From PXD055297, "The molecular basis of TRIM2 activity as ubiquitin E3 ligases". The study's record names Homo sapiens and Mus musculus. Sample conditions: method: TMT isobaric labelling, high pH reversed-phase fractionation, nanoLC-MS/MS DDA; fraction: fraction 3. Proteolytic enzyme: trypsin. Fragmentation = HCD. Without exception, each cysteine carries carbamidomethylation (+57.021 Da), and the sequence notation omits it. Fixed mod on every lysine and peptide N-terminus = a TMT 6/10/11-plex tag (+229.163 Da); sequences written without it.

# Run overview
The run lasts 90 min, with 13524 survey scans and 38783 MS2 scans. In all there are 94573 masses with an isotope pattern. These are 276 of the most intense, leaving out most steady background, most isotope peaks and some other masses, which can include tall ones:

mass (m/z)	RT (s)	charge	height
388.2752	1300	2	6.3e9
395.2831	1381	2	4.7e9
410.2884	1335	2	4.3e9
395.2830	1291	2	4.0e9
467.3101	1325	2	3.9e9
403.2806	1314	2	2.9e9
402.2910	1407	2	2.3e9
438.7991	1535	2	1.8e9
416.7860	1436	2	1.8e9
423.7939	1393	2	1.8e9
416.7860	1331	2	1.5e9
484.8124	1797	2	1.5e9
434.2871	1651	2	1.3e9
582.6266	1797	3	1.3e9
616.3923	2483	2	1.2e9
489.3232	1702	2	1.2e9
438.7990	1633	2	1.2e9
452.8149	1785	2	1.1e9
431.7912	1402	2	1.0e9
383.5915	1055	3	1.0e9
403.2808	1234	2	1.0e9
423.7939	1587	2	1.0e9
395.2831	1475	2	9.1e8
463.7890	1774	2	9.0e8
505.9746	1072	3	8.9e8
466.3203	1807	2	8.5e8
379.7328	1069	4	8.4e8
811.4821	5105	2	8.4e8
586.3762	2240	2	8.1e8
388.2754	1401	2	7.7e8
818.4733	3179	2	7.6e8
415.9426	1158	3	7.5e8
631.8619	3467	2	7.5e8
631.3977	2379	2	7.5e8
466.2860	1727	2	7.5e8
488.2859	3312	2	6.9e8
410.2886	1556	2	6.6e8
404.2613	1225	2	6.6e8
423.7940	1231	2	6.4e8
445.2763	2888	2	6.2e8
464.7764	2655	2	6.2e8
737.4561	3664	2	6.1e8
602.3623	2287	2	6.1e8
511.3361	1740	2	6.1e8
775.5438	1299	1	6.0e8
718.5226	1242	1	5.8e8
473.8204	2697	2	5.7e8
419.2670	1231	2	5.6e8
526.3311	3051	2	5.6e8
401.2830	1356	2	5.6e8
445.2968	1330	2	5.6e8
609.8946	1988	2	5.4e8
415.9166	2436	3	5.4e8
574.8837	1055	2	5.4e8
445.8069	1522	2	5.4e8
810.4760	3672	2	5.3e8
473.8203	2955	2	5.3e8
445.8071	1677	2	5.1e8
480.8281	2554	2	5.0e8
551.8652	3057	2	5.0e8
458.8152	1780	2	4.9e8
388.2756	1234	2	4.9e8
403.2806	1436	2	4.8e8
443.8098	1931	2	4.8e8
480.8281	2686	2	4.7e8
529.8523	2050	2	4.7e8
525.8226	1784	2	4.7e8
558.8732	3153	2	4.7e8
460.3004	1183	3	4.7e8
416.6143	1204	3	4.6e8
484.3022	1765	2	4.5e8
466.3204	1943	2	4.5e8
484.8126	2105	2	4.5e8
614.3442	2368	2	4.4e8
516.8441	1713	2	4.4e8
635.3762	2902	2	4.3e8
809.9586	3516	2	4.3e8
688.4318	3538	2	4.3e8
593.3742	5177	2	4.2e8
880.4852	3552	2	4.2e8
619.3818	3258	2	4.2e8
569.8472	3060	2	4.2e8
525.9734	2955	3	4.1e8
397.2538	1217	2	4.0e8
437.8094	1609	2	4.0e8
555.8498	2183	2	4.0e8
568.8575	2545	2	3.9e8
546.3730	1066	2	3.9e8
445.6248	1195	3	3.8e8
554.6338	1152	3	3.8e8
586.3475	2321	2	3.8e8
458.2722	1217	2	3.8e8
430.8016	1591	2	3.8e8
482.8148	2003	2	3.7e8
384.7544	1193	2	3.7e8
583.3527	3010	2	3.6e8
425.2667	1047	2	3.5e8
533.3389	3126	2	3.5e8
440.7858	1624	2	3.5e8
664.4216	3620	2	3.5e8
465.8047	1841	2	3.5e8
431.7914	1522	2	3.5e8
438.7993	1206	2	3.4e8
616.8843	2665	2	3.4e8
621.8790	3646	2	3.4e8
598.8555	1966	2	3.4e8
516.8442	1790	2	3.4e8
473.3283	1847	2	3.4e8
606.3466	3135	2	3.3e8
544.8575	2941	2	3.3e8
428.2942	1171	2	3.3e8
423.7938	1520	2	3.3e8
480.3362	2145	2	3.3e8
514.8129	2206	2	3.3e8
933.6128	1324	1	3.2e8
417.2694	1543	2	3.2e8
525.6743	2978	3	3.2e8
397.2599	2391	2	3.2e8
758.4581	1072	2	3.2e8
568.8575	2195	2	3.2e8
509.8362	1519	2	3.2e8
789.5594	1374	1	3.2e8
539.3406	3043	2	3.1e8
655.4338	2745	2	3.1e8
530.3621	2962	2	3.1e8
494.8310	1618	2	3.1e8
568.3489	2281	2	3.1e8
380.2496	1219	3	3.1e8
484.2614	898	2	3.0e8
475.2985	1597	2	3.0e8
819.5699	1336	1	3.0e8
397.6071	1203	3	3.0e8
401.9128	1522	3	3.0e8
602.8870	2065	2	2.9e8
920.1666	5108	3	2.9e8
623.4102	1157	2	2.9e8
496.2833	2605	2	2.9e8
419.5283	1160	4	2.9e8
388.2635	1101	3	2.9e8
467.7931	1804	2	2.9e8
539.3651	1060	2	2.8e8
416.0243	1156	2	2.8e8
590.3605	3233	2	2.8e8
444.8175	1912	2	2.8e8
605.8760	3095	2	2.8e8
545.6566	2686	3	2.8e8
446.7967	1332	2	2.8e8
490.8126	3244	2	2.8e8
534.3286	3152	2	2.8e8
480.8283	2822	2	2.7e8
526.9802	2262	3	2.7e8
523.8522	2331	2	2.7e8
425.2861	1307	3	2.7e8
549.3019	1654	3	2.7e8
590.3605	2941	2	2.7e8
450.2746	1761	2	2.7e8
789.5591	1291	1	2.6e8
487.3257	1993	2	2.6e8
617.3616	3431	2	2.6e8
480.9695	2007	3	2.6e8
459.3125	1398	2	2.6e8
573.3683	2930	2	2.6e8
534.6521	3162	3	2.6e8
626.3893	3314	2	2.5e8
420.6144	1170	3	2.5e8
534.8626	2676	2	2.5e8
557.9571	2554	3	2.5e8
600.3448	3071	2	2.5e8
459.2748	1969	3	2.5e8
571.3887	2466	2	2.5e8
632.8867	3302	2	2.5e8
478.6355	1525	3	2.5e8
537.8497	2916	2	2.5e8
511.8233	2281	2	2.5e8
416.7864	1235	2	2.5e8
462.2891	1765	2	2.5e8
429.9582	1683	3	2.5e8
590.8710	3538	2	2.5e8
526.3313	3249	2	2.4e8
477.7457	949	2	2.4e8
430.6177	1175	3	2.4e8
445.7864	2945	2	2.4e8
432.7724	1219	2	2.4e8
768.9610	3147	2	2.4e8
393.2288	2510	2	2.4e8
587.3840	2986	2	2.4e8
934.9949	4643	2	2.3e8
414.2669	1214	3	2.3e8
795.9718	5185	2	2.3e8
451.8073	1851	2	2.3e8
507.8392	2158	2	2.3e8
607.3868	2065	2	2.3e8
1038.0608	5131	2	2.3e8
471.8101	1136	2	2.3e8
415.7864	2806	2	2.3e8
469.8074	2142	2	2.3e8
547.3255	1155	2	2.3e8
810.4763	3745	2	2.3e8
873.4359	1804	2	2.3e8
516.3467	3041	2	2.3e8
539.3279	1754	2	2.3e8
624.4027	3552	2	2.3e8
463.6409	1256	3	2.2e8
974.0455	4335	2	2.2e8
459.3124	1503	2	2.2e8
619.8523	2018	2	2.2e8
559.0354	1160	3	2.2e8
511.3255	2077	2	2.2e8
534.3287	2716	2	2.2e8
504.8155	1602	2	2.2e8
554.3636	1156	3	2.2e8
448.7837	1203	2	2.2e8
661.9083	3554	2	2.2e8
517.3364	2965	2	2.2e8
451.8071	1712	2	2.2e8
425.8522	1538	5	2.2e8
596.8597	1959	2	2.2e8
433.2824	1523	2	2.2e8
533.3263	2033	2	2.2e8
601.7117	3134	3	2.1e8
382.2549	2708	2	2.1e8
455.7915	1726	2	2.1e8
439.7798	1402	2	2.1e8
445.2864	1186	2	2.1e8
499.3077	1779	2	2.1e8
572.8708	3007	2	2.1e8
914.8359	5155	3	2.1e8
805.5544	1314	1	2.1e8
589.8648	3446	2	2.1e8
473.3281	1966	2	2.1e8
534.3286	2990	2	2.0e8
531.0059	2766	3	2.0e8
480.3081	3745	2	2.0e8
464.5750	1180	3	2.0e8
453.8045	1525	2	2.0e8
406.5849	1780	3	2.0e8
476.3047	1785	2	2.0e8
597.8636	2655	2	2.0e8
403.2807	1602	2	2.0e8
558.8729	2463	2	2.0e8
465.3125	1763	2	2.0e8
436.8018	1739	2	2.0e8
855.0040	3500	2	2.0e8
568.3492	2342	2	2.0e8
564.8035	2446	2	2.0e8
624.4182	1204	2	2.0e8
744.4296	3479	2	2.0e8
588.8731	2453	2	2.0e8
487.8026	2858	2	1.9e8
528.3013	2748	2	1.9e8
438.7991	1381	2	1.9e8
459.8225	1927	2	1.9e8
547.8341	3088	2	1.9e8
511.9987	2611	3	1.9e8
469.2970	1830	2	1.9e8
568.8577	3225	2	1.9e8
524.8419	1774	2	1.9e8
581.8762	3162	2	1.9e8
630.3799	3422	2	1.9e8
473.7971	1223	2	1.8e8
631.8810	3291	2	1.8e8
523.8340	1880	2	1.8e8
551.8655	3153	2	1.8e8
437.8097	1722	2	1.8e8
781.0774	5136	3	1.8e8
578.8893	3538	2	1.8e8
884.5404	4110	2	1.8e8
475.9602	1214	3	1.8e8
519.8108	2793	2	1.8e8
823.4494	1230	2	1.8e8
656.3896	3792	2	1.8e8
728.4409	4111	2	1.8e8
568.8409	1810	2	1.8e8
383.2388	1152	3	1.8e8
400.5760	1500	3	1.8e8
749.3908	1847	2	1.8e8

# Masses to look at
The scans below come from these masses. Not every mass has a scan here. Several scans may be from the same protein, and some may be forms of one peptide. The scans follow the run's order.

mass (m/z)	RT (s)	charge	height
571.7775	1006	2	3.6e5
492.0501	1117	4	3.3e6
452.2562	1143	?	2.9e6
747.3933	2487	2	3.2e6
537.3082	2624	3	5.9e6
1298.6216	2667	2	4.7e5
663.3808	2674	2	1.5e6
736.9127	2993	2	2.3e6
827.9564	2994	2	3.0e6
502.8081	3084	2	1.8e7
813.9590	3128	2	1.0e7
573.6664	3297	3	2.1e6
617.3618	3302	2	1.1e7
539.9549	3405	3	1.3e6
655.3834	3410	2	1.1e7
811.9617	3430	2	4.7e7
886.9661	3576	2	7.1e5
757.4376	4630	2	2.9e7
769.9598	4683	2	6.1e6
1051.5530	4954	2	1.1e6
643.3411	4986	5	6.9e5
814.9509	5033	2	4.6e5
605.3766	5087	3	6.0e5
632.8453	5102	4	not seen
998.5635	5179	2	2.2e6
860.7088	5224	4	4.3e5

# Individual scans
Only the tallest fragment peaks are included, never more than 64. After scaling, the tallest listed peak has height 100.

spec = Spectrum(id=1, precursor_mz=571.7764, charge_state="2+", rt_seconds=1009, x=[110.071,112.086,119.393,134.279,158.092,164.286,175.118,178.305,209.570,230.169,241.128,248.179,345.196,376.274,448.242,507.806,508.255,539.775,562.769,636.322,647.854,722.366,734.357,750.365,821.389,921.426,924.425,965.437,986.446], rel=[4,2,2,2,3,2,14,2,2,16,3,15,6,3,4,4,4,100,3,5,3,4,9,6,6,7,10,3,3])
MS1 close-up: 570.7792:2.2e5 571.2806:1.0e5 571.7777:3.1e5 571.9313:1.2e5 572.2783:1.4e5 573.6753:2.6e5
Identified fragments: 112.086 is Imm-R-17, 158.092 is y1-17, 175.118 is y1, 230.169 is tag ion, 345.196 is b1, 508.255 is b2, 539.775 is p-64^2, 562.769 is p-18^2, 636.322 is b3, 722.366 is a4, 734.357 is y6-64, 750.365 is b4, 821.389 is b5
Putative IDs:
  DYQNAM[+15.9949]R: 90%
From: DNA (cytosine-5)-methyltransferase 3-like (Dnmt3l, Q9CWR8)

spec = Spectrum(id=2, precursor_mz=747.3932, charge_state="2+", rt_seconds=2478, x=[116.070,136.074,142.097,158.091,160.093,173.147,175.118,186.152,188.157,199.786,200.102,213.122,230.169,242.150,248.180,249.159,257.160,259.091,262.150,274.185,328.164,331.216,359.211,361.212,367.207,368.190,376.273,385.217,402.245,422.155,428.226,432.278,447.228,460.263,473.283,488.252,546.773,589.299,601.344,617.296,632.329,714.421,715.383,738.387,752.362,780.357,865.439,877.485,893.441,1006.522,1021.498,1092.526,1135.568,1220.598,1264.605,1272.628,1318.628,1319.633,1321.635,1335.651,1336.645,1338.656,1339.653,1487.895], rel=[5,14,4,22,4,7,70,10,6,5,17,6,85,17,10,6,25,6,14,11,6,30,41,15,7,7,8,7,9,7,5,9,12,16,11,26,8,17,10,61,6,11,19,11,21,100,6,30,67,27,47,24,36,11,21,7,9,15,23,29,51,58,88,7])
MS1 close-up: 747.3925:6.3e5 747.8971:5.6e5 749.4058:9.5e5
Identified fragments: 136.074 is Imm-Y, 158.091 is y1-17, 175.118 is y1, 200.102 is internal QA, 230.169 is tag ion, 242.150 is internal LQ, 257.160 is y2-17, 259.091 is internal EE, 274.185 is y2, 331.216 is a1, 359.211 is b1, 385.217 is y3-17, 402.245 is y3, 422.155 is internal EEY, 460.263 is a2, 473.283 is y4, 488.252 is b2, 589.299 is a3, 601.344 is y5, 617.296 is b3, 714.421 is y6, 738.387 is p-18^2, 752.362 is a4, 780.357 is b4, 877.485 is y7, 893.441 is b5, 1006.522 is y8, 1021.498 is b6, 1092.526 is b7, 1135.568 is y9, 1220.598 is b8
Putative IDs:
  EEEYLQAQVR: 99%
From: DNA (cytosine-5)-methyltransferase 3-like (Dnmt3l, Q9CWR8)

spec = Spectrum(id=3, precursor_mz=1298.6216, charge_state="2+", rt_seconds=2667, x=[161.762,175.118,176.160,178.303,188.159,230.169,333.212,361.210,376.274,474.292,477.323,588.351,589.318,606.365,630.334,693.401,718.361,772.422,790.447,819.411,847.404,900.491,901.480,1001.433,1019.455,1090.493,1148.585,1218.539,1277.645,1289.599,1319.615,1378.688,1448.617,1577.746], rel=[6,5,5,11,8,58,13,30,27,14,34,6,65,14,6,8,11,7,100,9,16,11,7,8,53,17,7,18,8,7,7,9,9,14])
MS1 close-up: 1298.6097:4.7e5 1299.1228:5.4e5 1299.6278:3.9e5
Identified fragments: 230.169 is tag ion, 333.212 is a1, 361.210 is b1, 376.274 is y1, 474.292 is b2, 477.323 is y2, 588.351 is y3-18, 589.318 is b3, 606.365 is y3, 693.401 is y4, 718.361 is b4, 790.447 is y5, 819.411 is a5, 847.404 is b5, 900.491 is y6-18, 901.480 is y6-17, 1001.433 is b7-18, 1019.455 is b7, 1090.493 is b8, 1148.585 is y8, 1218.539 is b9, 1277.645 is y9, 1289.599 is p-18^2, 1319.615 is b10, 1378.688 is y10, 1448.617 is b11
Putative IDs:
  MLDEEGDAQTEETQPSETK: 99%
From: Eukaryotic translation initiation factor 2 subunit 2 (Eif2s2, Q99L45)

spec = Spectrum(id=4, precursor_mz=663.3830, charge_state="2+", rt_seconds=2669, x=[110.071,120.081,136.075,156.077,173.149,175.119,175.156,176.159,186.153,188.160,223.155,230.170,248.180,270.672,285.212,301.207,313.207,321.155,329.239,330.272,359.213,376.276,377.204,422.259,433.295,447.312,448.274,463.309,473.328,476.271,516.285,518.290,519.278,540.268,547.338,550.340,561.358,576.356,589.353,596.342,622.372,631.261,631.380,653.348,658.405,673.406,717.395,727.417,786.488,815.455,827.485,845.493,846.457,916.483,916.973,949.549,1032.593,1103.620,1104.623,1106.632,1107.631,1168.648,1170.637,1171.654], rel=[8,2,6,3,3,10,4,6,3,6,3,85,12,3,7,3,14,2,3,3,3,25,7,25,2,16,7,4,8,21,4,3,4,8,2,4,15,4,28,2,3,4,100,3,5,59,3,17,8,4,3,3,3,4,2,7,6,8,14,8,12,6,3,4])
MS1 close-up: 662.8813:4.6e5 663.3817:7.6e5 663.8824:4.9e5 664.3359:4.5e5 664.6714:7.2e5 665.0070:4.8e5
Identified fragments: 136.075 is Imm-Y, 230.170 is tag ion, 376.276 is y1, 377.204 is b1, 447.312 is y2, 476.271 is b2-64, 540.268 is b2, 576.356 is y3, 589.353 is b3-64, 631.380 is p-64^2, 653.348 is b3, 673.406 is y4, 786.488 is y5, 949.549 is y6
Putative IDs:
  M[+15.9949]YLPEAK: 99%
From: Cleavage and polyadenylation specificity factor subunit 1 (Cpsf1, Q9EPU4)

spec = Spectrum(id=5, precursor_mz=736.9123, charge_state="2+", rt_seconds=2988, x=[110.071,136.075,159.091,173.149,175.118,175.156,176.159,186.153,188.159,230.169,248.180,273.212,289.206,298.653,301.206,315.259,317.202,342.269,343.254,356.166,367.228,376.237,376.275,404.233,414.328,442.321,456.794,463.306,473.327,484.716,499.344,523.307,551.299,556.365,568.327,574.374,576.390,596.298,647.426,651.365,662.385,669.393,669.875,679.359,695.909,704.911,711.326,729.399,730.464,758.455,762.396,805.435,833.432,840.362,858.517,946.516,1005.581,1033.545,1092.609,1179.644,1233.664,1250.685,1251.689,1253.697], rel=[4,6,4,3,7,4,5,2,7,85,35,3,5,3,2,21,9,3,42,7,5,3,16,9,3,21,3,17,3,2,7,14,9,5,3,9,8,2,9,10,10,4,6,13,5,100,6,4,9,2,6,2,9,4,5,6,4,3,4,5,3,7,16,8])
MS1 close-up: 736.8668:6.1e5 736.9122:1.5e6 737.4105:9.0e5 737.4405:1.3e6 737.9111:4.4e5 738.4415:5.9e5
Identified fragments: 230.169 is tag ion, 289.206 is a1, 317.202 is b1, 376.237 is a2, 376.275 is y1, 404.233 is b2, 463.306 is y2, 523.307 is a3, 551.299 is b3, 576.390 is y3, 647.426 is y4, 651.365 is a4, 679.359 is b4, 704.911 is p-64^2, 730.464 is y5-64, 762.396 is b5-64, 833.432 is b6-64, 858.517 is y6-64, 946.516 is b7-64, 1033.545 is b8-64
Putative IDs:
  SSFQM[+15.9949]ALSK: 99%
From: Isocitrate dehydrogenase [NADP] cytoplasmic (Idh1, O88844)

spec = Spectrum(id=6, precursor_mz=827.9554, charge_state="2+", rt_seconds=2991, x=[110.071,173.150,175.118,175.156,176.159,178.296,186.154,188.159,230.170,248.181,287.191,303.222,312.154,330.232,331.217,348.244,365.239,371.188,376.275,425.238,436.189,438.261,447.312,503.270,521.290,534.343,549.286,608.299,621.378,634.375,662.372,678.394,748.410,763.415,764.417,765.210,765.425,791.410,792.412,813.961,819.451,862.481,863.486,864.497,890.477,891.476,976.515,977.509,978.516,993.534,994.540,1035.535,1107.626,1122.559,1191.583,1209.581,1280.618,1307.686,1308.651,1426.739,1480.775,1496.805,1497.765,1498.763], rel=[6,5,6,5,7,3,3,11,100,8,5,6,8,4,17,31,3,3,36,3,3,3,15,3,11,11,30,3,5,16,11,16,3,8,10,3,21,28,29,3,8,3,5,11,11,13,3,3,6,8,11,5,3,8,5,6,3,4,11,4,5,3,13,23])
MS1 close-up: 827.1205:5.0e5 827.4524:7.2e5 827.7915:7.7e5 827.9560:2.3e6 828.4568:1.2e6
Identified fragments: 230.170 is tag ion, 303.222 is a1, 331.217 is b1, 376.275 is y1, 447.312 is y2, 521.290 is a2, 534.343 is y3, 549.286 is b2, 621.378 is y4, 634.375 is a3, 662.372 is b3, 678.394 is y5, 748.410 is y6-17, 763.415 is a4, 765.425 is y6, 791.410 is b4, 819.451 is p-17^2, 862.481 is a5, 864.497 is y7, 890.477 is b5, 976.515 is y8-17, 977.509 is b6, 993.534 is y8
Putative IDs:
  TW[+31.9898]IEVSGSSAK: 90%
From: Protein transport protein Sec61 subunit alpha isoform 1 (Sec61a1, P61620) (or a close relative)

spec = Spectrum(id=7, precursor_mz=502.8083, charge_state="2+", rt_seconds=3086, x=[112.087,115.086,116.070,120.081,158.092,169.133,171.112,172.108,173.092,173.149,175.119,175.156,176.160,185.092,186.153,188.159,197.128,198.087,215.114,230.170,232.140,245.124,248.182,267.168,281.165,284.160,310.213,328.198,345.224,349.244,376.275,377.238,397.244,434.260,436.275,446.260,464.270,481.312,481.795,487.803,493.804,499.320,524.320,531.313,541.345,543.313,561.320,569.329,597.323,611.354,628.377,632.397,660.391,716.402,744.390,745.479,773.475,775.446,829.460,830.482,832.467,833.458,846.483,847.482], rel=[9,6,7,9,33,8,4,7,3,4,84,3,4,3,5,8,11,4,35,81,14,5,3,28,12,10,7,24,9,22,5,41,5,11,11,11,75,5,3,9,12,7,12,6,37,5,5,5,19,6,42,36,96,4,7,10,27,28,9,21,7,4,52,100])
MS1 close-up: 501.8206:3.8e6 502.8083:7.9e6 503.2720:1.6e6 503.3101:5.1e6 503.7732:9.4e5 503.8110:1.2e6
Identified fragments: 112.087 is Imm-R-17, 120.081 is Imm-F, 158.092 is y1-17, 169.133 is internal PV-28, 171.112 is internal LG, 175.119 is y1, 185.092 is internal SP, 197.128 is internal PV, 215.114 is y2-17, 230.170 is tag ion, 232.140 is y2, 284.160 is internal SPV, 310.213 is internal PVL, 328.198 is y3-17, 345.224 is y3, 349.244 is a1, 377.238 is b1, 397.244 is internal SPVL, 436.275 is a2, 446.260 is b2-18, 464.270 is b2, 493.804 is p-18^2, 524.320 is y5-17, 541.345 is y5, 543.313 is b3-18, 561.320 is b3, 611.354 is y6-17, 628.377 is y6, 632.397 is a4, 660.391 is b4, 745.479 is a5, 773.475 is b5
Putative IDs:
  FSPVLGR: 99%
From: Aladin (Aaas, P58742)

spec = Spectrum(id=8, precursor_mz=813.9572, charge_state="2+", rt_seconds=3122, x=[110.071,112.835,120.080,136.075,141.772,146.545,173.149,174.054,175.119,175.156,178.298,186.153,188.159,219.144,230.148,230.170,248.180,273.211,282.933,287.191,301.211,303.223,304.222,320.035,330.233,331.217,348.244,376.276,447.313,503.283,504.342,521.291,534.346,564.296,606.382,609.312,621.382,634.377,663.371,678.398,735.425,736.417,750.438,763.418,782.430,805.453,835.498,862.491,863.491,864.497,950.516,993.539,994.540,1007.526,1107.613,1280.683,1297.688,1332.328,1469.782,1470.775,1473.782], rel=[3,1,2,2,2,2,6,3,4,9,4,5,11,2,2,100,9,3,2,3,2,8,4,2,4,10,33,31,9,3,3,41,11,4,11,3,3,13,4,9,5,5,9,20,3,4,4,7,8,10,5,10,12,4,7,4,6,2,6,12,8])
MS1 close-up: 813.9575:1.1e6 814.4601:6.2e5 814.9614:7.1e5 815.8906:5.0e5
Compared with scan 6, the neutral mass is about 28.00 Da lighter. Shared peaks include that scan's b1, y1, y2, y3, y4, y5, y7 and y8. Shifted by that mass: that scan's b2 to 521.291, b3 to 634.377, b4 to 763.418, b5 to 862.491.
Identified fragments: 230.170 is tag ion, 303.223 is a1, 331.217 is b1, 376.276 is y1, 447.313 is y2, 503.283 is b2-18, 521.291 is b2, 534.346 is y3, 606.382 is a3, 621.382 is y4, 634.377 is b3, 678.398 is y5, 735.425 is a4, 763.418 is b4, 805.453 is p-17^2, 862.491 is b5, 864.497 is y7, 993.539 is y8
Putative IDs:
  TW[+3.9949]IEVSGSSAK: 90%
From: Protein transport protein Sec61 subunit alpha isoform 1 (Sec61a1, P61620) (or a close relative)

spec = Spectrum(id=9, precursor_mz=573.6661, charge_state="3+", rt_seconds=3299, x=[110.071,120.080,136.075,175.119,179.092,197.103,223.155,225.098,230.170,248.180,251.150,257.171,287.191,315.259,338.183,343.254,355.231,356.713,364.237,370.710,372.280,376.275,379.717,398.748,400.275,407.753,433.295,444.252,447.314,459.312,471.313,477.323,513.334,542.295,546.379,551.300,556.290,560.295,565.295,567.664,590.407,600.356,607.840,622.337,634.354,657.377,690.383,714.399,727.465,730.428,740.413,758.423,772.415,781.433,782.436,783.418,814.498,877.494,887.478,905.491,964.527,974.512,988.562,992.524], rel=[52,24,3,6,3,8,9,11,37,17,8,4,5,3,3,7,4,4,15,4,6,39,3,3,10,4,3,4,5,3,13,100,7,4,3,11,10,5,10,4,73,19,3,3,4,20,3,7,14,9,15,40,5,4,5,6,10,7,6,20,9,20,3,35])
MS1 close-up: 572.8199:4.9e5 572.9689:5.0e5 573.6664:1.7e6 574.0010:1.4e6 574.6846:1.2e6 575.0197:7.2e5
Identified fragments: 110.071 is Imm-H, 120.080 is Imm-F, 197.103 is internal SH-28, 223.155 is internal HL-28, 225.098 is internal SH, 230.170 is tag ion, 251.150 is internal HL, 287.191 is b1, 338.183 is internal SHL, 355.231 is y4-18^2, 364.237 is y4^2, 372.280 is a2, 376.275 is y1, 398.748 is y5-18^2, 400.275 is b2, 407.753 is y5^2, 459.312 is y2-18, 471.313 is b3, 477.323 is y2, 556.290 is b9-18^2, 565.295 is b9^2, 567.664 is p-18^3, 590.407 is y3, 600.356 is b4, 657.377 is b5, 727.465 is y4, 730.428 is a6, 740.413 is b6-18, 758.423 is b6, 814.498 is y5, 877.494 is a7, 887.478 is b7-18, 905.491 is b7, 964.527 is a8, 974.512 is b8-18, 992.524 is b8
Putative IDs:
  GIAEGTFSHLTK: 99%
From: Leucine-rich repeat transmembrane protein FLRT2 (Flrt2, Q8BLU0)

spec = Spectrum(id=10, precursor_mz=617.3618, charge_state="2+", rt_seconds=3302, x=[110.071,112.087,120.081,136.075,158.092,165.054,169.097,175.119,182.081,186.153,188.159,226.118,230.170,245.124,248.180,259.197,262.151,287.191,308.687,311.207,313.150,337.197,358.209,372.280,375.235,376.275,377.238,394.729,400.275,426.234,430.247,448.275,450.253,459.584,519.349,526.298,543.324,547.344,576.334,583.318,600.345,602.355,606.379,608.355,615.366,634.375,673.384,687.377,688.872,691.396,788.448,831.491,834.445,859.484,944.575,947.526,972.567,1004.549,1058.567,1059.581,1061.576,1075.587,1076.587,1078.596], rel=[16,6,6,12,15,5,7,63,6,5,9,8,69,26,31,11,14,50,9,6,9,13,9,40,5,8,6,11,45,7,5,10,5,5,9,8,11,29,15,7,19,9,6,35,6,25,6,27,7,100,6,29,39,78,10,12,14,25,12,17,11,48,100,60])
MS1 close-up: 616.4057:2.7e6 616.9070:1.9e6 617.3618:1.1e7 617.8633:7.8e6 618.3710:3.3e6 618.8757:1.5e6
Identified fragments: 112.087 is Imm-R-17, 120.081 is Imm-F, 158.092 is y1-17, 169.097 is internal PA, 175.119 is y1, 226.118 is internal GPA, 230.170 is tag ion, 245.124 is y2-17, 259.197 is a1, 262.151 is y2, 287.191 is b1, 313.150 is internal SGPA, 358.209 is y3-17, 372.280 is a2, 375.235 is y3, 400.275 is b2, 519.349 is a3, 526.298 is y5-17, 543.324 is y5, 547.344 is b3, 583.318 is y6-17, 600.345 is y6, 606.379 is a4, 608.355 is p-18^2, 634.375 is b4, 673.384 is b5-18, 687.377 is y7, 691.396 is b5, 788.448 is b6, 831.491 is a7, 834.445 is y8, 859.484 is b7, 944.575 is a8, 947.526 is y9, 972.567 is b8
Putative IDs:
  GIFSGPAISR: 99%
From: Ribose-phosphate pyrophosphokinase 1 (Prps1, Q9D7G0) (or a close relative)

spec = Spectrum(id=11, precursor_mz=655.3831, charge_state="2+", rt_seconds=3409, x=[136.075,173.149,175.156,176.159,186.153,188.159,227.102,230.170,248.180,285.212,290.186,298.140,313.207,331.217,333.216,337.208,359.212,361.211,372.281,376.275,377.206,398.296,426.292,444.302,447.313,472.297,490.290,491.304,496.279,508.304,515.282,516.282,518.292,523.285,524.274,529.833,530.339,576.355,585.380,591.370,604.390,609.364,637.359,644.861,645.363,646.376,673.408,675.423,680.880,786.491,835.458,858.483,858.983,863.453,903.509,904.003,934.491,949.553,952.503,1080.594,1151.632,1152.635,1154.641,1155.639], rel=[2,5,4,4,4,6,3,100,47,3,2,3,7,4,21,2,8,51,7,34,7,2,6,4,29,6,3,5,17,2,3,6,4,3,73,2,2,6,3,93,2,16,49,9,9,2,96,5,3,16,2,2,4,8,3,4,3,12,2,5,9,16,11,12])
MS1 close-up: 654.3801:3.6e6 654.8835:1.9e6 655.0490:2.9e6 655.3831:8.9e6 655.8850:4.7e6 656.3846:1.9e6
Against scan 4, the neutral mass is about 16.00 Da lighter. Recurring here: scan 4's y1, y2, y3, y4, y5 and y6. Shifted by that mass: that scan's b1 to 361.211, b2 to 524.274, b3 to 637.359.
Identified fragments: 136.075 is Imm-Y, 227.102 is internal PE, 230.170 is tag ion, 298.140 is internal PEA, 333.216 is a1, 337.208 is y4^2, 361.211 is b1, 376.275 is y1, 447.313 is y2, 496.279 is a2, 524.274 is b2, 576.355 is y3, 609.364 is a3, 637.359 is b3, 646.376 is p-18^2, 673.408 is y4, 786.491 is y5, 835.458 is a5, 863.453 is b5, 934.491 is b6, 949.553 is y6
Putative IDs:
  MYLPEAK: 99%
From: Cleavage and polyadenylation specificity factor subunit 1 (Cpsf1, Q9EPU4)

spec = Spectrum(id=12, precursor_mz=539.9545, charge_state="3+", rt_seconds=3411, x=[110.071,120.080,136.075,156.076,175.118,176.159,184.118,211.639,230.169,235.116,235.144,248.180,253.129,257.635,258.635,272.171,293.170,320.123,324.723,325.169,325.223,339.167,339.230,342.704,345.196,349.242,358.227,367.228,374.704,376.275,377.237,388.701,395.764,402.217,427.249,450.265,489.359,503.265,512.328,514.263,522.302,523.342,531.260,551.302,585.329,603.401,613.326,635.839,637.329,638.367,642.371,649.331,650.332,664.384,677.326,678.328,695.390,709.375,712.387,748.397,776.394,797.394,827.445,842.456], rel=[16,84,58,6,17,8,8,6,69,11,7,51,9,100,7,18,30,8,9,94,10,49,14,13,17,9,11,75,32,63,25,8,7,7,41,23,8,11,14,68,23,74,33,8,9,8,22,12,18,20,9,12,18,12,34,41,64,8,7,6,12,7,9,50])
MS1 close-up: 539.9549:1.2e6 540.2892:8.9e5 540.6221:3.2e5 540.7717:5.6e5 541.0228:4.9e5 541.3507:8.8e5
Identified fragments: 110.071 is Imm-H, 120.080 is Imm-F, 136.075 is Imm-Y, 184.118 is b1^2, 230.169 is tag ion, 257.635 is b2^2, 320.123 is internal FGD, 339.167 is b3^2, 339.230 is a1, 367.228 is b1, 376.275 is y1, 388.701 is b4^2, 450.265 is b2-64, 514.263 is b2, 523.342 is y2, 613.326 is b3-64, 638.367 is y3, 649.331 is a3, 677.326 is b3, 695.390 is y4, 748.397 is a4, 776.394 is b4, 842.456 is y5
Putative IDs:
  HM[+15.9949]YVFGDFK: 99%
From: Endoplasmic reticulum resident protein 44 (Erp44, Q9D1Q6)

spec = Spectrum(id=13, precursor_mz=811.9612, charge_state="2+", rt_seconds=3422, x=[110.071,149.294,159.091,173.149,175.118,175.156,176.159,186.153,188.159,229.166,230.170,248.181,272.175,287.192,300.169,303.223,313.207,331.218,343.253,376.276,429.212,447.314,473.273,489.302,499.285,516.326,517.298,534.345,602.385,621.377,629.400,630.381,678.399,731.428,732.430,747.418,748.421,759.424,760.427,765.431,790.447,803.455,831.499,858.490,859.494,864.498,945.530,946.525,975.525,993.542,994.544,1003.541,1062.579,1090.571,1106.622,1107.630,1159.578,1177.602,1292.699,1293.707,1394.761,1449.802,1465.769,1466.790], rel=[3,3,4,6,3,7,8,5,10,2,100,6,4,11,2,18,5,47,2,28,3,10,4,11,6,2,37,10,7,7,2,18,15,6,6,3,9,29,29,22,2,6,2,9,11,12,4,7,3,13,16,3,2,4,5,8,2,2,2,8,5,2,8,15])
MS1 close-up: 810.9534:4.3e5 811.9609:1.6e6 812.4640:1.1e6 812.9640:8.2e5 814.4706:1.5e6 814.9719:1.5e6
Against scan 8, this peptide measures about 3.99 Da lighter. Shared peaks include that scan's b1, y1, y2, y3, y4, y5, y7 and y8. Shifted by that mass: scan 8's b2 to 517.298, b3 to 630.381, b4 to 759.424, b5 to 858.490.
Identified fragments: 159.091 is Imm-W, 230.170 is tag ion, 272.175 is internal WI-28, 300.169 is internal WI, 303.223 is a1, 331.218 is b1, 376.276 is y1, 429.212 is internal WIE, 447.314 is y2, 489.302 is a2, 499.285 is b2-18, 517.298 is b2, 534.345 is y3, 602.385 is a3, 621.377 is y4, 630.381 is b3, 678.399 is y5, 731.428 is a4, 747.418 is y6-18, 759.424 is b4, 765.431 is y6, 803.455 is p-17^2, 858.490 is b5, 864.498 is y7, 945.530 is b6, 975.525 is y8-18, 993.542 is y8, 994.544 is y8 13C, 1106.622 is y9, 1292.699 is y10
Putative IDs:
  TWIEVSGSSAK: 99%
From: Protein transport protein Sec61 subunit alpha isoform 1 (Sec61a1, P61620) (or a close relative)

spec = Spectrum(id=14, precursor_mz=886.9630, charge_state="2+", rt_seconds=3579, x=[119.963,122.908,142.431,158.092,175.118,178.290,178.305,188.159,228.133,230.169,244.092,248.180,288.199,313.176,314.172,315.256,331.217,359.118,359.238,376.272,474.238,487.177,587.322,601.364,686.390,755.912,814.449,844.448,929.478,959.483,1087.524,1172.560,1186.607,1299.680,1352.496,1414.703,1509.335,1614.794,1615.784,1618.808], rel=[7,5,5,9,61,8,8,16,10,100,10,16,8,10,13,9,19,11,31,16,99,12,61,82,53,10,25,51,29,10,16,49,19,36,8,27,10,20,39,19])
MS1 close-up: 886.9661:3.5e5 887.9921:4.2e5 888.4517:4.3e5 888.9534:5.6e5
Identified fragments: 158.092 is y1-17, 175.118 is y1, 228.133 is internal VQ, 230.169 is tag ion, 244.092 is internal QD, 288.199 is y2, 314.172 is internal LEA, 331.217 is a1, 359.118 is internal DQD, 359.238 is y3, 474.238 is b2, 487.177 is internal QDQD, 587.322 is b3, 601.364 is y5, 686.390 is b4, 814.449 is b5, 844.448 is y7, 929.478 is b6, 959.483 is y8, 1087.524 is y9, 1172.560 is b8, 1186.607 is y10, 1299.680 is y11
Putative IDs:
  EDLVQDQDLEAIR: 99%
From: Protein zer-1 homolog (Zer1, Q80ZJ6)

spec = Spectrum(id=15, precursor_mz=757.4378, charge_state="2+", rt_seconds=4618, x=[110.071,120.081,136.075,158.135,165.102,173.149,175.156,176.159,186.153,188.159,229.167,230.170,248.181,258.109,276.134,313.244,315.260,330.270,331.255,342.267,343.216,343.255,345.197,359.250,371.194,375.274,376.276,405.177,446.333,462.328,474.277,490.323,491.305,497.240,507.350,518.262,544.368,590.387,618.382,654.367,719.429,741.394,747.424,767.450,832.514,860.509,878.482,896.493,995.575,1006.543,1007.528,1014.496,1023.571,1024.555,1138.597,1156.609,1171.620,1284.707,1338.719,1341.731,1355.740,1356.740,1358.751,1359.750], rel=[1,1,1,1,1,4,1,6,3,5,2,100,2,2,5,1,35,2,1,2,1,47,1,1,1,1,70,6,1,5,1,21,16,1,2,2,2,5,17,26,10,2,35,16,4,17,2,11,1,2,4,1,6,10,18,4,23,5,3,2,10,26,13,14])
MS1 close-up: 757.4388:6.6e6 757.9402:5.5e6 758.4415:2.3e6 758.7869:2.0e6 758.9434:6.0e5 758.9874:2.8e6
Identified fragments: 120.081 is Imm-F, 136.075 is Imm-Y, 230.170 is tag ion, 258.109 is internal QE, 276.134 is internal FQ, 315.260 is a1, 343.255 is b1, 359.250 is y1-17, 371.194 is internal QEI, 376.276 is y1, 405.177 is internal FQE, 462.328 is a2, 474.277 is y2-17, 490.323 is b2, 491.305 is y2, 518.262 is internal FQEI, 590.387 is a3, 618.382 is b3, 654.367 is y3, 719.429 is a4, 747.424 is b4, 767.450 is y4, 832.514 is a5, 860.509 is b5, 878.482 is y5-18, 896.493 is y5, 995.575 is a6, 1006.543 is b6-17, 1007.528 is y6-17, 1023.571 is b6, 1024.555 is y6, 1138.597 is b7, 1171.620 is y7
Putative IDs:
  IFQEIYDK: 99%
From: Isocitrate dehydrogenase [NADP] cytoplasmic (Idh1, O88844)

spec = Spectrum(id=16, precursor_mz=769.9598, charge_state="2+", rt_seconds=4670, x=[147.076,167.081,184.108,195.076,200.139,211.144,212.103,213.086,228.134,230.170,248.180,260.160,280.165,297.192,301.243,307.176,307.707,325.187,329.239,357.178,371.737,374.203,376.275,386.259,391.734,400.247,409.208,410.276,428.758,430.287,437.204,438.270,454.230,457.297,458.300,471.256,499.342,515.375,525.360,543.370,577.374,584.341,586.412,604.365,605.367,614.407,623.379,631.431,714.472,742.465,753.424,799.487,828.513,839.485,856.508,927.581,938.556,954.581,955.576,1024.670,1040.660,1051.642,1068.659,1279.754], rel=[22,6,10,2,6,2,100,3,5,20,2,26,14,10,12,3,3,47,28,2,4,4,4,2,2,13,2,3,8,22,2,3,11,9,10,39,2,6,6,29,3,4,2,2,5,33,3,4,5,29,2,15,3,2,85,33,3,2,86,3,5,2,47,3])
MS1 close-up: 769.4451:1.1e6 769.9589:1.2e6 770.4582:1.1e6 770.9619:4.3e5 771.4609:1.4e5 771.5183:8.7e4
Identified fragments: no ion series assigned
Putative IDs: no peptide assigned

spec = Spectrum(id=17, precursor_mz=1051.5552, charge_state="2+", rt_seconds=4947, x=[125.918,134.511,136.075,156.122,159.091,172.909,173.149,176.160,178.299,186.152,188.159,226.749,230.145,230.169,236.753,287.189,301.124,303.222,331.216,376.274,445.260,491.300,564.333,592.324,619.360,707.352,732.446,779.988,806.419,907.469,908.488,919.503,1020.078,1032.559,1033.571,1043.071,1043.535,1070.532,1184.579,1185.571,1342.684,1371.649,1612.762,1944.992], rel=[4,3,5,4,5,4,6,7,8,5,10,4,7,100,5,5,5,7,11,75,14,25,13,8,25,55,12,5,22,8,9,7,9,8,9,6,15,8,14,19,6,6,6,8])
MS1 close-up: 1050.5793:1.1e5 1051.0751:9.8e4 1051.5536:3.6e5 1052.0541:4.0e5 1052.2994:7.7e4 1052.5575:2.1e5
Identified fragments: 136.075 is Imm-Y, 159.091 is Imm-W, 230.169 is tag ion, 303.222 is a1, 331.216 is b1, 376.274 is y1, 445.260 is b2, 491.300 is y2, 564.333 is a3, 592.324 is b3, 619.360 is y3, 707.352 is b4, 732.446 is y4, 806.419 is b5, 907.469 is b6, 1032.559 is y6, 1033.571 is y6 13C, 1070.532 is b7, 1184.579 is b8
Putative IDs:
  TNFDVTYNWIQDK: 99%
From: Endoplasmic reticulum resident protein 44 (Erp44, Q9D1Q6)

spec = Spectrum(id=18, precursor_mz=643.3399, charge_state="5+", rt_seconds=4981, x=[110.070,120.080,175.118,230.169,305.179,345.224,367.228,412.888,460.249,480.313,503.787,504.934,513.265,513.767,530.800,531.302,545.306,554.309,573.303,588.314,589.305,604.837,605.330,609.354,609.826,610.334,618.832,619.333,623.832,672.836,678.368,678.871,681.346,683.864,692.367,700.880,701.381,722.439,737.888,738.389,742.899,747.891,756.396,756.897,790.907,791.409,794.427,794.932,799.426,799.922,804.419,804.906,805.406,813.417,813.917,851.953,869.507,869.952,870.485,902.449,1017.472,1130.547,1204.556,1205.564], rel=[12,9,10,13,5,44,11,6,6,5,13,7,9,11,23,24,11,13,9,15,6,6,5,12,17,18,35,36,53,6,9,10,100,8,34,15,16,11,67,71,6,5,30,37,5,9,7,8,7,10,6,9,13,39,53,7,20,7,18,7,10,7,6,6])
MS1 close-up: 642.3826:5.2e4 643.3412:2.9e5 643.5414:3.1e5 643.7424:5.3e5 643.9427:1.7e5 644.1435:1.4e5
Identified fragments: 110.070 is Imm-H, 120.080 is Imm-F, 175.118 is y1, 230.169 is tag ion, 305.179 is b3^2, 345.224 is y3, 367.228 is b1, 412.888 is b8^3, 460.249 is y4, 480.313 is b2, 503.787 is b6^2, 530.800 is y7^2, 531.302 is y7^2 13C, 545.306 is b7-18^2, 554.309 is b7^2, 588.314 is y8^2, 609.354 is b3, 609.826 is b8-18^2, 618.832 is b8^2, 619.333 is b8^2 13C, 623.832 is y9^2, 672.836 is y10-17^2, 681.346 is y10^2, 692.367 is b9^2, 722.439 is b4, 737.888 is y11^2, 738.389 is y11^2 13C, 756.396 is b10^2, 756.897 is b10^2 13C, 794.427 is y12^2, 794.932 is y12^2 13C, 804.906 is b11-17^2, 805.406 is b11-17^2 13C, 813.417 is b11^2, 813.917 is b11^2 13C, 869.507 is b5, 869.952 is b12^2
Putative IDs:
  HLEIFHTEFQNLLDADKNEDLGR: 99%
From: Cullin-1 (Cul1, Q9WTX6)

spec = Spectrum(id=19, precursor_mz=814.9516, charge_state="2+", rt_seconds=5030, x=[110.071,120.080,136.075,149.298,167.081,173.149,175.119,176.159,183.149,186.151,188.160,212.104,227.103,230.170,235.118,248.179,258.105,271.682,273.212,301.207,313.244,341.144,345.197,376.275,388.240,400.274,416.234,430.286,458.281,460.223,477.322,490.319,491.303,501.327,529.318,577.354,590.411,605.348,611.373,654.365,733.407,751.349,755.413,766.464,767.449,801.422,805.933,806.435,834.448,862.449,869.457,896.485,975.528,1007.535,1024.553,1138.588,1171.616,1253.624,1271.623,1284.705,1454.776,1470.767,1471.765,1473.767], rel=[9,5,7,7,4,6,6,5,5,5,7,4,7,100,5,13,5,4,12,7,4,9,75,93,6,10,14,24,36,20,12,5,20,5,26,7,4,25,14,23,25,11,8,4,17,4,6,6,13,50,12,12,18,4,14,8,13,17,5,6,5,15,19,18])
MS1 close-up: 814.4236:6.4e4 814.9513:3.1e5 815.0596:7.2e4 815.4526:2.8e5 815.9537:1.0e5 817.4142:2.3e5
Relative to scan 15, this peptide measures about 115.03 Da heavier. The peaks in common include that scan's y1, y2, y3, y4, y5, y6 and y7. Shifted by that mass: that scan's b1 to 458.281 (b2 here), b2 to 605.348 (b3 here), b3 to 733.407 (b4 here), b4 to 862.449 (b5 here), b5 to 975.528 (b6 here).
Identified fragments: 120.080 is Imm-F, 136.075 is Imm-Y, 230.170 is tag ion, 345.197 is b1, 376.275 is y1, 430.286 is a2, 458.281 is b2, 491.303 is y2, 577.354 is a3, 605.348 is b3, 654.365 is y3, 733.407 is b4, 767.449 is y4, 806.435 is p-17^2, 862.449 is b5, 896.485 is y5, 975.528 is b6, 1024.553 is y6, 1138.588 is b7, 1171.616 is y7, 1253.624 is b8, 1284.705 is y8
Putative IDs:
  DIFQEIYDK: 99%
From: Isocitrate dehydrogenase [NADP] cytoplasmic (Idh1, O88844)

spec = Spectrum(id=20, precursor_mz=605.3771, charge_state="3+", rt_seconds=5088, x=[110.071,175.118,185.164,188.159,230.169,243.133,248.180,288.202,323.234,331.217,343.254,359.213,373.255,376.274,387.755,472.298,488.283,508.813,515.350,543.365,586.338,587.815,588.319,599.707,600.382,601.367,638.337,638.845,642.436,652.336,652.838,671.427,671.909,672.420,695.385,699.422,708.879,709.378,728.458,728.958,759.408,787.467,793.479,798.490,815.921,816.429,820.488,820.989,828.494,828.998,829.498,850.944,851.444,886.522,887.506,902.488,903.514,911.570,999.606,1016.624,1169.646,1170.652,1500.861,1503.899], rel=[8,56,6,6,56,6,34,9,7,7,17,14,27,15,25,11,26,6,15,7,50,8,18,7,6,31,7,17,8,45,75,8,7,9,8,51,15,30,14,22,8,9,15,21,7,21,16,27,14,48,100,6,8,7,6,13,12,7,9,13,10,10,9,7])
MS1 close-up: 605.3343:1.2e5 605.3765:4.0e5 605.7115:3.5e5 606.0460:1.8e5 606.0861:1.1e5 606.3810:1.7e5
Identified fragments: 175.118 is y1, 230.169 is tag ion, 323.234 is y3^2, 331.217 is a1, 359.213 is b1, 387.755 is y4^2, 472.298 is b2, 508.813 is y6^2, 515.350 is y2-17, 586.338 is b3, 599.707 is p-17^3, 671.427 is a4, 671.909 is y9^2, 699.422 is b4, 728.458 is y10^2, 728.958 is y10^2 13C, 798.490 is b5, 886.522 is y5-17, 911.570 is b6, 999.606 is y6-17, 1016.624 is y6, 1169.646 is b8, 1170.652 is b8 13C
Putative IDs:
  ELNLVLEEIKR: 99%
From: Alpha-1,3-mannosyl-glycoprotein 4-beta-N-acetylglucosaminyltransferase B (Mgat4b, Q812F8)

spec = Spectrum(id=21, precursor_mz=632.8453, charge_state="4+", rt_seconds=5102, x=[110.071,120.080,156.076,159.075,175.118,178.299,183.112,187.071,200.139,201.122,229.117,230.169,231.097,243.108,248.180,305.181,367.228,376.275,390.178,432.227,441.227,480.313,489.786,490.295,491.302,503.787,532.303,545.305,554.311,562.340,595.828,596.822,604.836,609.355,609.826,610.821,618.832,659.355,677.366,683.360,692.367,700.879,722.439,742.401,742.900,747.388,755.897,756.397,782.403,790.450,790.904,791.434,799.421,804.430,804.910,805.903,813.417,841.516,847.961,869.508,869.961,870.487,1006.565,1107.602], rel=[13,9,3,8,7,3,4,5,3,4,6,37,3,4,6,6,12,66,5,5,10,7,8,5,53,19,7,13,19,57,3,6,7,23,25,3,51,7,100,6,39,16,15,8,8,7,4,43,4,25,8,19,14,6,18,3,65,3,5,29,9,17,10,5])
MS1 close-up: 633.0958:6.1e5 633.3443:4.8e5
Against scan 18, the neutral mass is about 684.31 Da lighter. Shared peaks include scan 18's b5, b6^2, b7^2, b8^2, b9^2, b10^2, b11^2 and b12^2.
Identified fragments: 110.071 is Imm-H, 120.080 is Imm-F, 159.075 is internal DA-28, 187.071 is internal DA, 201.122 is internal LD-28, 229.117 is internal LD, 230.169 is tag ion, 231.097 is internal TE, 243.108 is internal QN, 305.181 is b3^2, 367.228 is b1, 376.275 is y1, 390.178 is internal FQN, 480.313 is b2, 491.302 is y2, 503.787 is b6^2, 554.311 is b7^2, 562.340 is y3, 609.355 is b3, 609.826 is b8-18^2, 618.832 is b8^2, 659.355 is y4-18, 677.366 is y4, 683.360 is b9-18^2, 692.367 is b9^2, 722.439 is b4, 747.388 is b10-18^2, 756.397 is b10^2, 790.450 is y5, 804.910 is b11-17^2, 813.417 is b11^2, 841.516 is a5, 869.508 is b5, 869.961 is b12^2, 1006.565 is b6
Putative IDs:
  HLEIFHTEFQNLLDADK: 99%
From: Cullin-1 (Cul1, Q9WTX6)

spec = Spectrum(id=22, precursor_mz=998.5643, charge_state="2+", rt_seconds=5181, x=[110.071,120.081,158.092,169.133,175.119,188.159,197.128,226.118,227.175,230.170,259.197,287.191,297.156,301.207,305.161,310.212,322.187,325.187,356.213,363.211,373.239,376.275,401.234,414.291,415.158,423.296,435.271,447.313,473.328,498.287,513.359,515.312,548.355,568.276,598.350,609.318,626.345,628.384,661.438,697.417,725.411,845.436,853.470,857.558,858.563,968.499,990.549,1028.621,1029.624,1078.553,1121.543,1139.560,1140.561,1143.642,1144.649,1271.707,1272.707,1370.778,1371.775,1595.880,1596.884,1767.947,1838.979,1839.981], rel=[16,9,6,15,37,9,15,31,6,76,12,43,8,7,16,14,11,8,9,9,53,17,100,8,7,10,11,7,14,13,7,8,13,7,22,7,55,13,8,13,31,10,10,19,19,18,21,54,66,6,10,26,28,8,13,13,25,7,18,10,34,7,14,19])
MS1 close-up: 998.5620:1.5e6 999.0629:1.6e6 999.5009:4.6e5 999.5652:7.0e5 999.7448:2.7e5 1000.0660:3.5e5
Identified fragments: 120.081 is Imm-F, 158.092 is y1-17, 169.133 is internal PV-28, 175.119 is y1, 197.128 is internal PV, 226.118 is internal PQ, 227.175 is internal IL, 230.170 is tag ion, 259.197 is a1, 287.191 is b1, 305.161 is y2-17, 310.212 is internal PVI, 322.187 is y2, 325.187 is internal PQV, 373.239 is a2, 401.234 is b2, 415.158 is internal QDGN, 423.296 is internal PVIL, 435.271 is y3, 498.287 is b3, 548.355 is y4, 568.276 is internal PQVQD, 598.350 is a4, 609.318 is b4-17, 626.345 is b4, 661.438 is y5, 697.417 is a5, 725.411 is b5, 853.470 is b6, 857.558 is y7, 858.563 is y7 13C, 968.499 is b7, 1028.621 is y9, 1029.624 is y9 13C, 1121.543 is b9-18, 1139.560 is b9, 1140.561 is b9 13C, 1143.642 is y10, 1271.707 is y11, 1370.778 is y12, 1595.880 is y14
Putative IDs:
  GNPQVQDGNPVILLFR: 99%
From: Aladin (Aaas, P58742)

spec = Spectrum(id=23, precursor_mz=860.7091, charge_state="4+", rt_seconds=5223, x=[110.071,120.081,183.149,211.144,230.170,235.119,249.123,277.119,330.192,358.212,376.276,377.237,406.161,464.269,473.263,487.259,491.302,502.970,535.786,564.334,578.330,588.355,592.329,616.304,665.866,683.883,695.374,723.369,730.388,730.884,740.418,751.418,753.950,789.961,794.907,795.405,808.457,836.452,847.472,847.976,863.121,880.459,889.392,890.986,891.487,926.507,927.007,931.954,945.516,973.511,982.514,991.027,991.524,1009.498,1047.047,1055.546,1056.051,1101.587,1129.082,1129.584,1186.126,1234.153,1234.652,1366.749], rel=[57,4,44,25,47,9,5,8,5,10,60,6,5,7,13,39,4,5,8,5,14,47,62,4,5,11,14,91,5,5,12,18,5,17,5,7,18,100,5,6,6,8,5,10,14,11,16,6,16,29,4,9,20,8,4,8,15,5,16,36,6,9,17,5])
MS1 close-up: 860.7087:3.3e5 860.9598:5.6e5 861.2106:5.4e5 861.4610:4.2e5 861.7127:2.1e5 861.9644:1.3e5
Identified fragments: 110.071 is Imm-H, 120.081 is Imm-F, 183.149 is internal PI-28, 211.144 is internal PI, 230.170 is tag ion, 235.119 is internal HP, 249.123 is internal FE-28, 277.119 is internal FE, 358.212 is internal PIF, 376.276 is y1, 377.237 is b1, 406.161 is internal FEE, 464.269 is b2, 487.259 is b6^2, 491.302 is y2, 535.786 is b7^2, 564.334 is a3, 588.355 is y3, 592.329 is b3, 665.866 is b9^2, 683.883 is y7^2, 695.374 is a4, 723.369 is b4, 730.388 is b10^2, 730.884 is b10^2 13C, 740.418 is y8^2, 751.418 is y4, 789.961 is y9^2, 794.907 is b11^2, 795.405 is b11^2 13C, 808.457 is a5, 836.452 is b5, 847.472 is y10^2, 847.976 is y10^2 13C, 880.459 is y5, 890.986 is y11^2, 891.487 is y11^2 13C, 926.507 is y12^2, 927.007 is y12^2 13C, 945.516 is a6, 973.511 is b6, 982.514 is y13-17^2, 991.027 is y13^2, 991.524 is y13^2 13C, 1009.498 is y6, 1055.546 is y14^2, 1056.051 is y14^2 13C, 1129.082 is y15^2, 1129.584 is y15^2 13C, 1234.153 is y17^2, 1234.652 is y17^2 13C, 1366.749 is y7
Putative IDs:
  FSQMLHPIFEEASDVIKEEYPDK: 99%
From: Endoplasmic reticulum resident protein 44 (Erp44, Q9D1Q6)

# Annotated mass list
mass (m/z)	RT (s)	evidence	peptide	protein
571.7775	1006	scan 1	DYQNAM[+15.9949]R	Dnmt3l
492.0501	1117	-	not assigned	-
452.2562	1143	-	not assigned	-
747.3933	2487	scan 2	EEEYLQAQVR	Dnmt3l
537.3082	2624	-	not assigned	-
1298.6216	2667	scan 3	MLDEEGDAQTEETQPSETK	Eif2s2
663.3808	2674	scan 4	M[+15.9949]YLPEAK	Cpsf1
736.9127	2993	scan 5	SSFQM[+15.9949]ALSK	Idh1
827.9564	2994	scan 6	TW[+31.9898]IEVSGSSAK	Sec61a1 (or a close relative)
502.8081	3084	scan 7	FSPVLGR	Aaas
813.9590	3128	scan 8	TW[+3.9949]IEVSGSSAK	Sec61a1 (or a close relative)
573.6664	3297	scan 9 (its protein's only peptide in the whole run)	GIAEGTFSHLTK	Flrt2 (rests on one peptide)
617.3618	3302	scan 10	GIFSGPAISR	Prps1 (or a close relative)
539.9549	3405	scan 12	HM[+15.9949]YVFGDFK	Erp44
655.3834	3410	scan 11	MYLPEAK	Cpsf1
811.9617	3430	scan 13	TWIEVSGSSAK	Sec61a1 (or a close relative)
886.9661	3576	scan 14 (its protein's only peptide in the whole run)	EDLVQDQDLEAIR	Zer1 (rests on one peptide)
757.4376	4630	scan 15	IFQEIYDK	Idh1
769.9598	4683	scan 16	not assigned	-
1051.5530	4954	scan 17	TNFDVTYNWIQDK	Erp44
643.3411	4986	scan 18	HLEIFHTEFQNLLDADKNEDLGR	Cul1
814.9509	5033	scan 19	DIFQEIYDK	Idh1
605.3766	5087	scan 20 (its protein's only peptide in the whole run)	ELNLVLEEIKR	Mgat4b (rests on one peptide)
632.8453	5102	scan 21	HLEIFHTEFQNLLDADK	Cul1
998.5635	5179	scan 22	GNPQVQDGNPVILLFR	Aaas
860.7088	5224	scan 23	FSQMLHPIFEEASDVIKEEYPDK	Erp44

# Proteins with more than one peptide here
- Scans 1 and 2: 2 peptides of DNA (cytosine-5)-methyltransferase 3-like (Dnmt3l, Q9CWR8). These scans cover residues 352-358 and 377-386 of its 421 residues.
- Scans 5, 15 and 19: 3 peptides of Isocitrate dehydrogenase [NADP] cytoplasmic (Idh1, O88844). These scans cover residues 195-203 and 225-233 of its 414 residues.
- Scans 7 and 22: 2 peptides of Aladin (Aaas, P58742). These scans cover residues 417-432 and 494-500 of its 546 residues.
- Scans 12, 17 and 23: 3 peptides of Endoplasmic reticulum resident protein 44 (Erp44, Q9D1Q6). These scans cover residues 60-82, 228-240 and 328-336 of its 406 residues.
- Scans 18 and 21: 2 peptides of Cullin-1 (Cul1, Q9WTX6). These scans cover residues 299-321 of its 776 residues.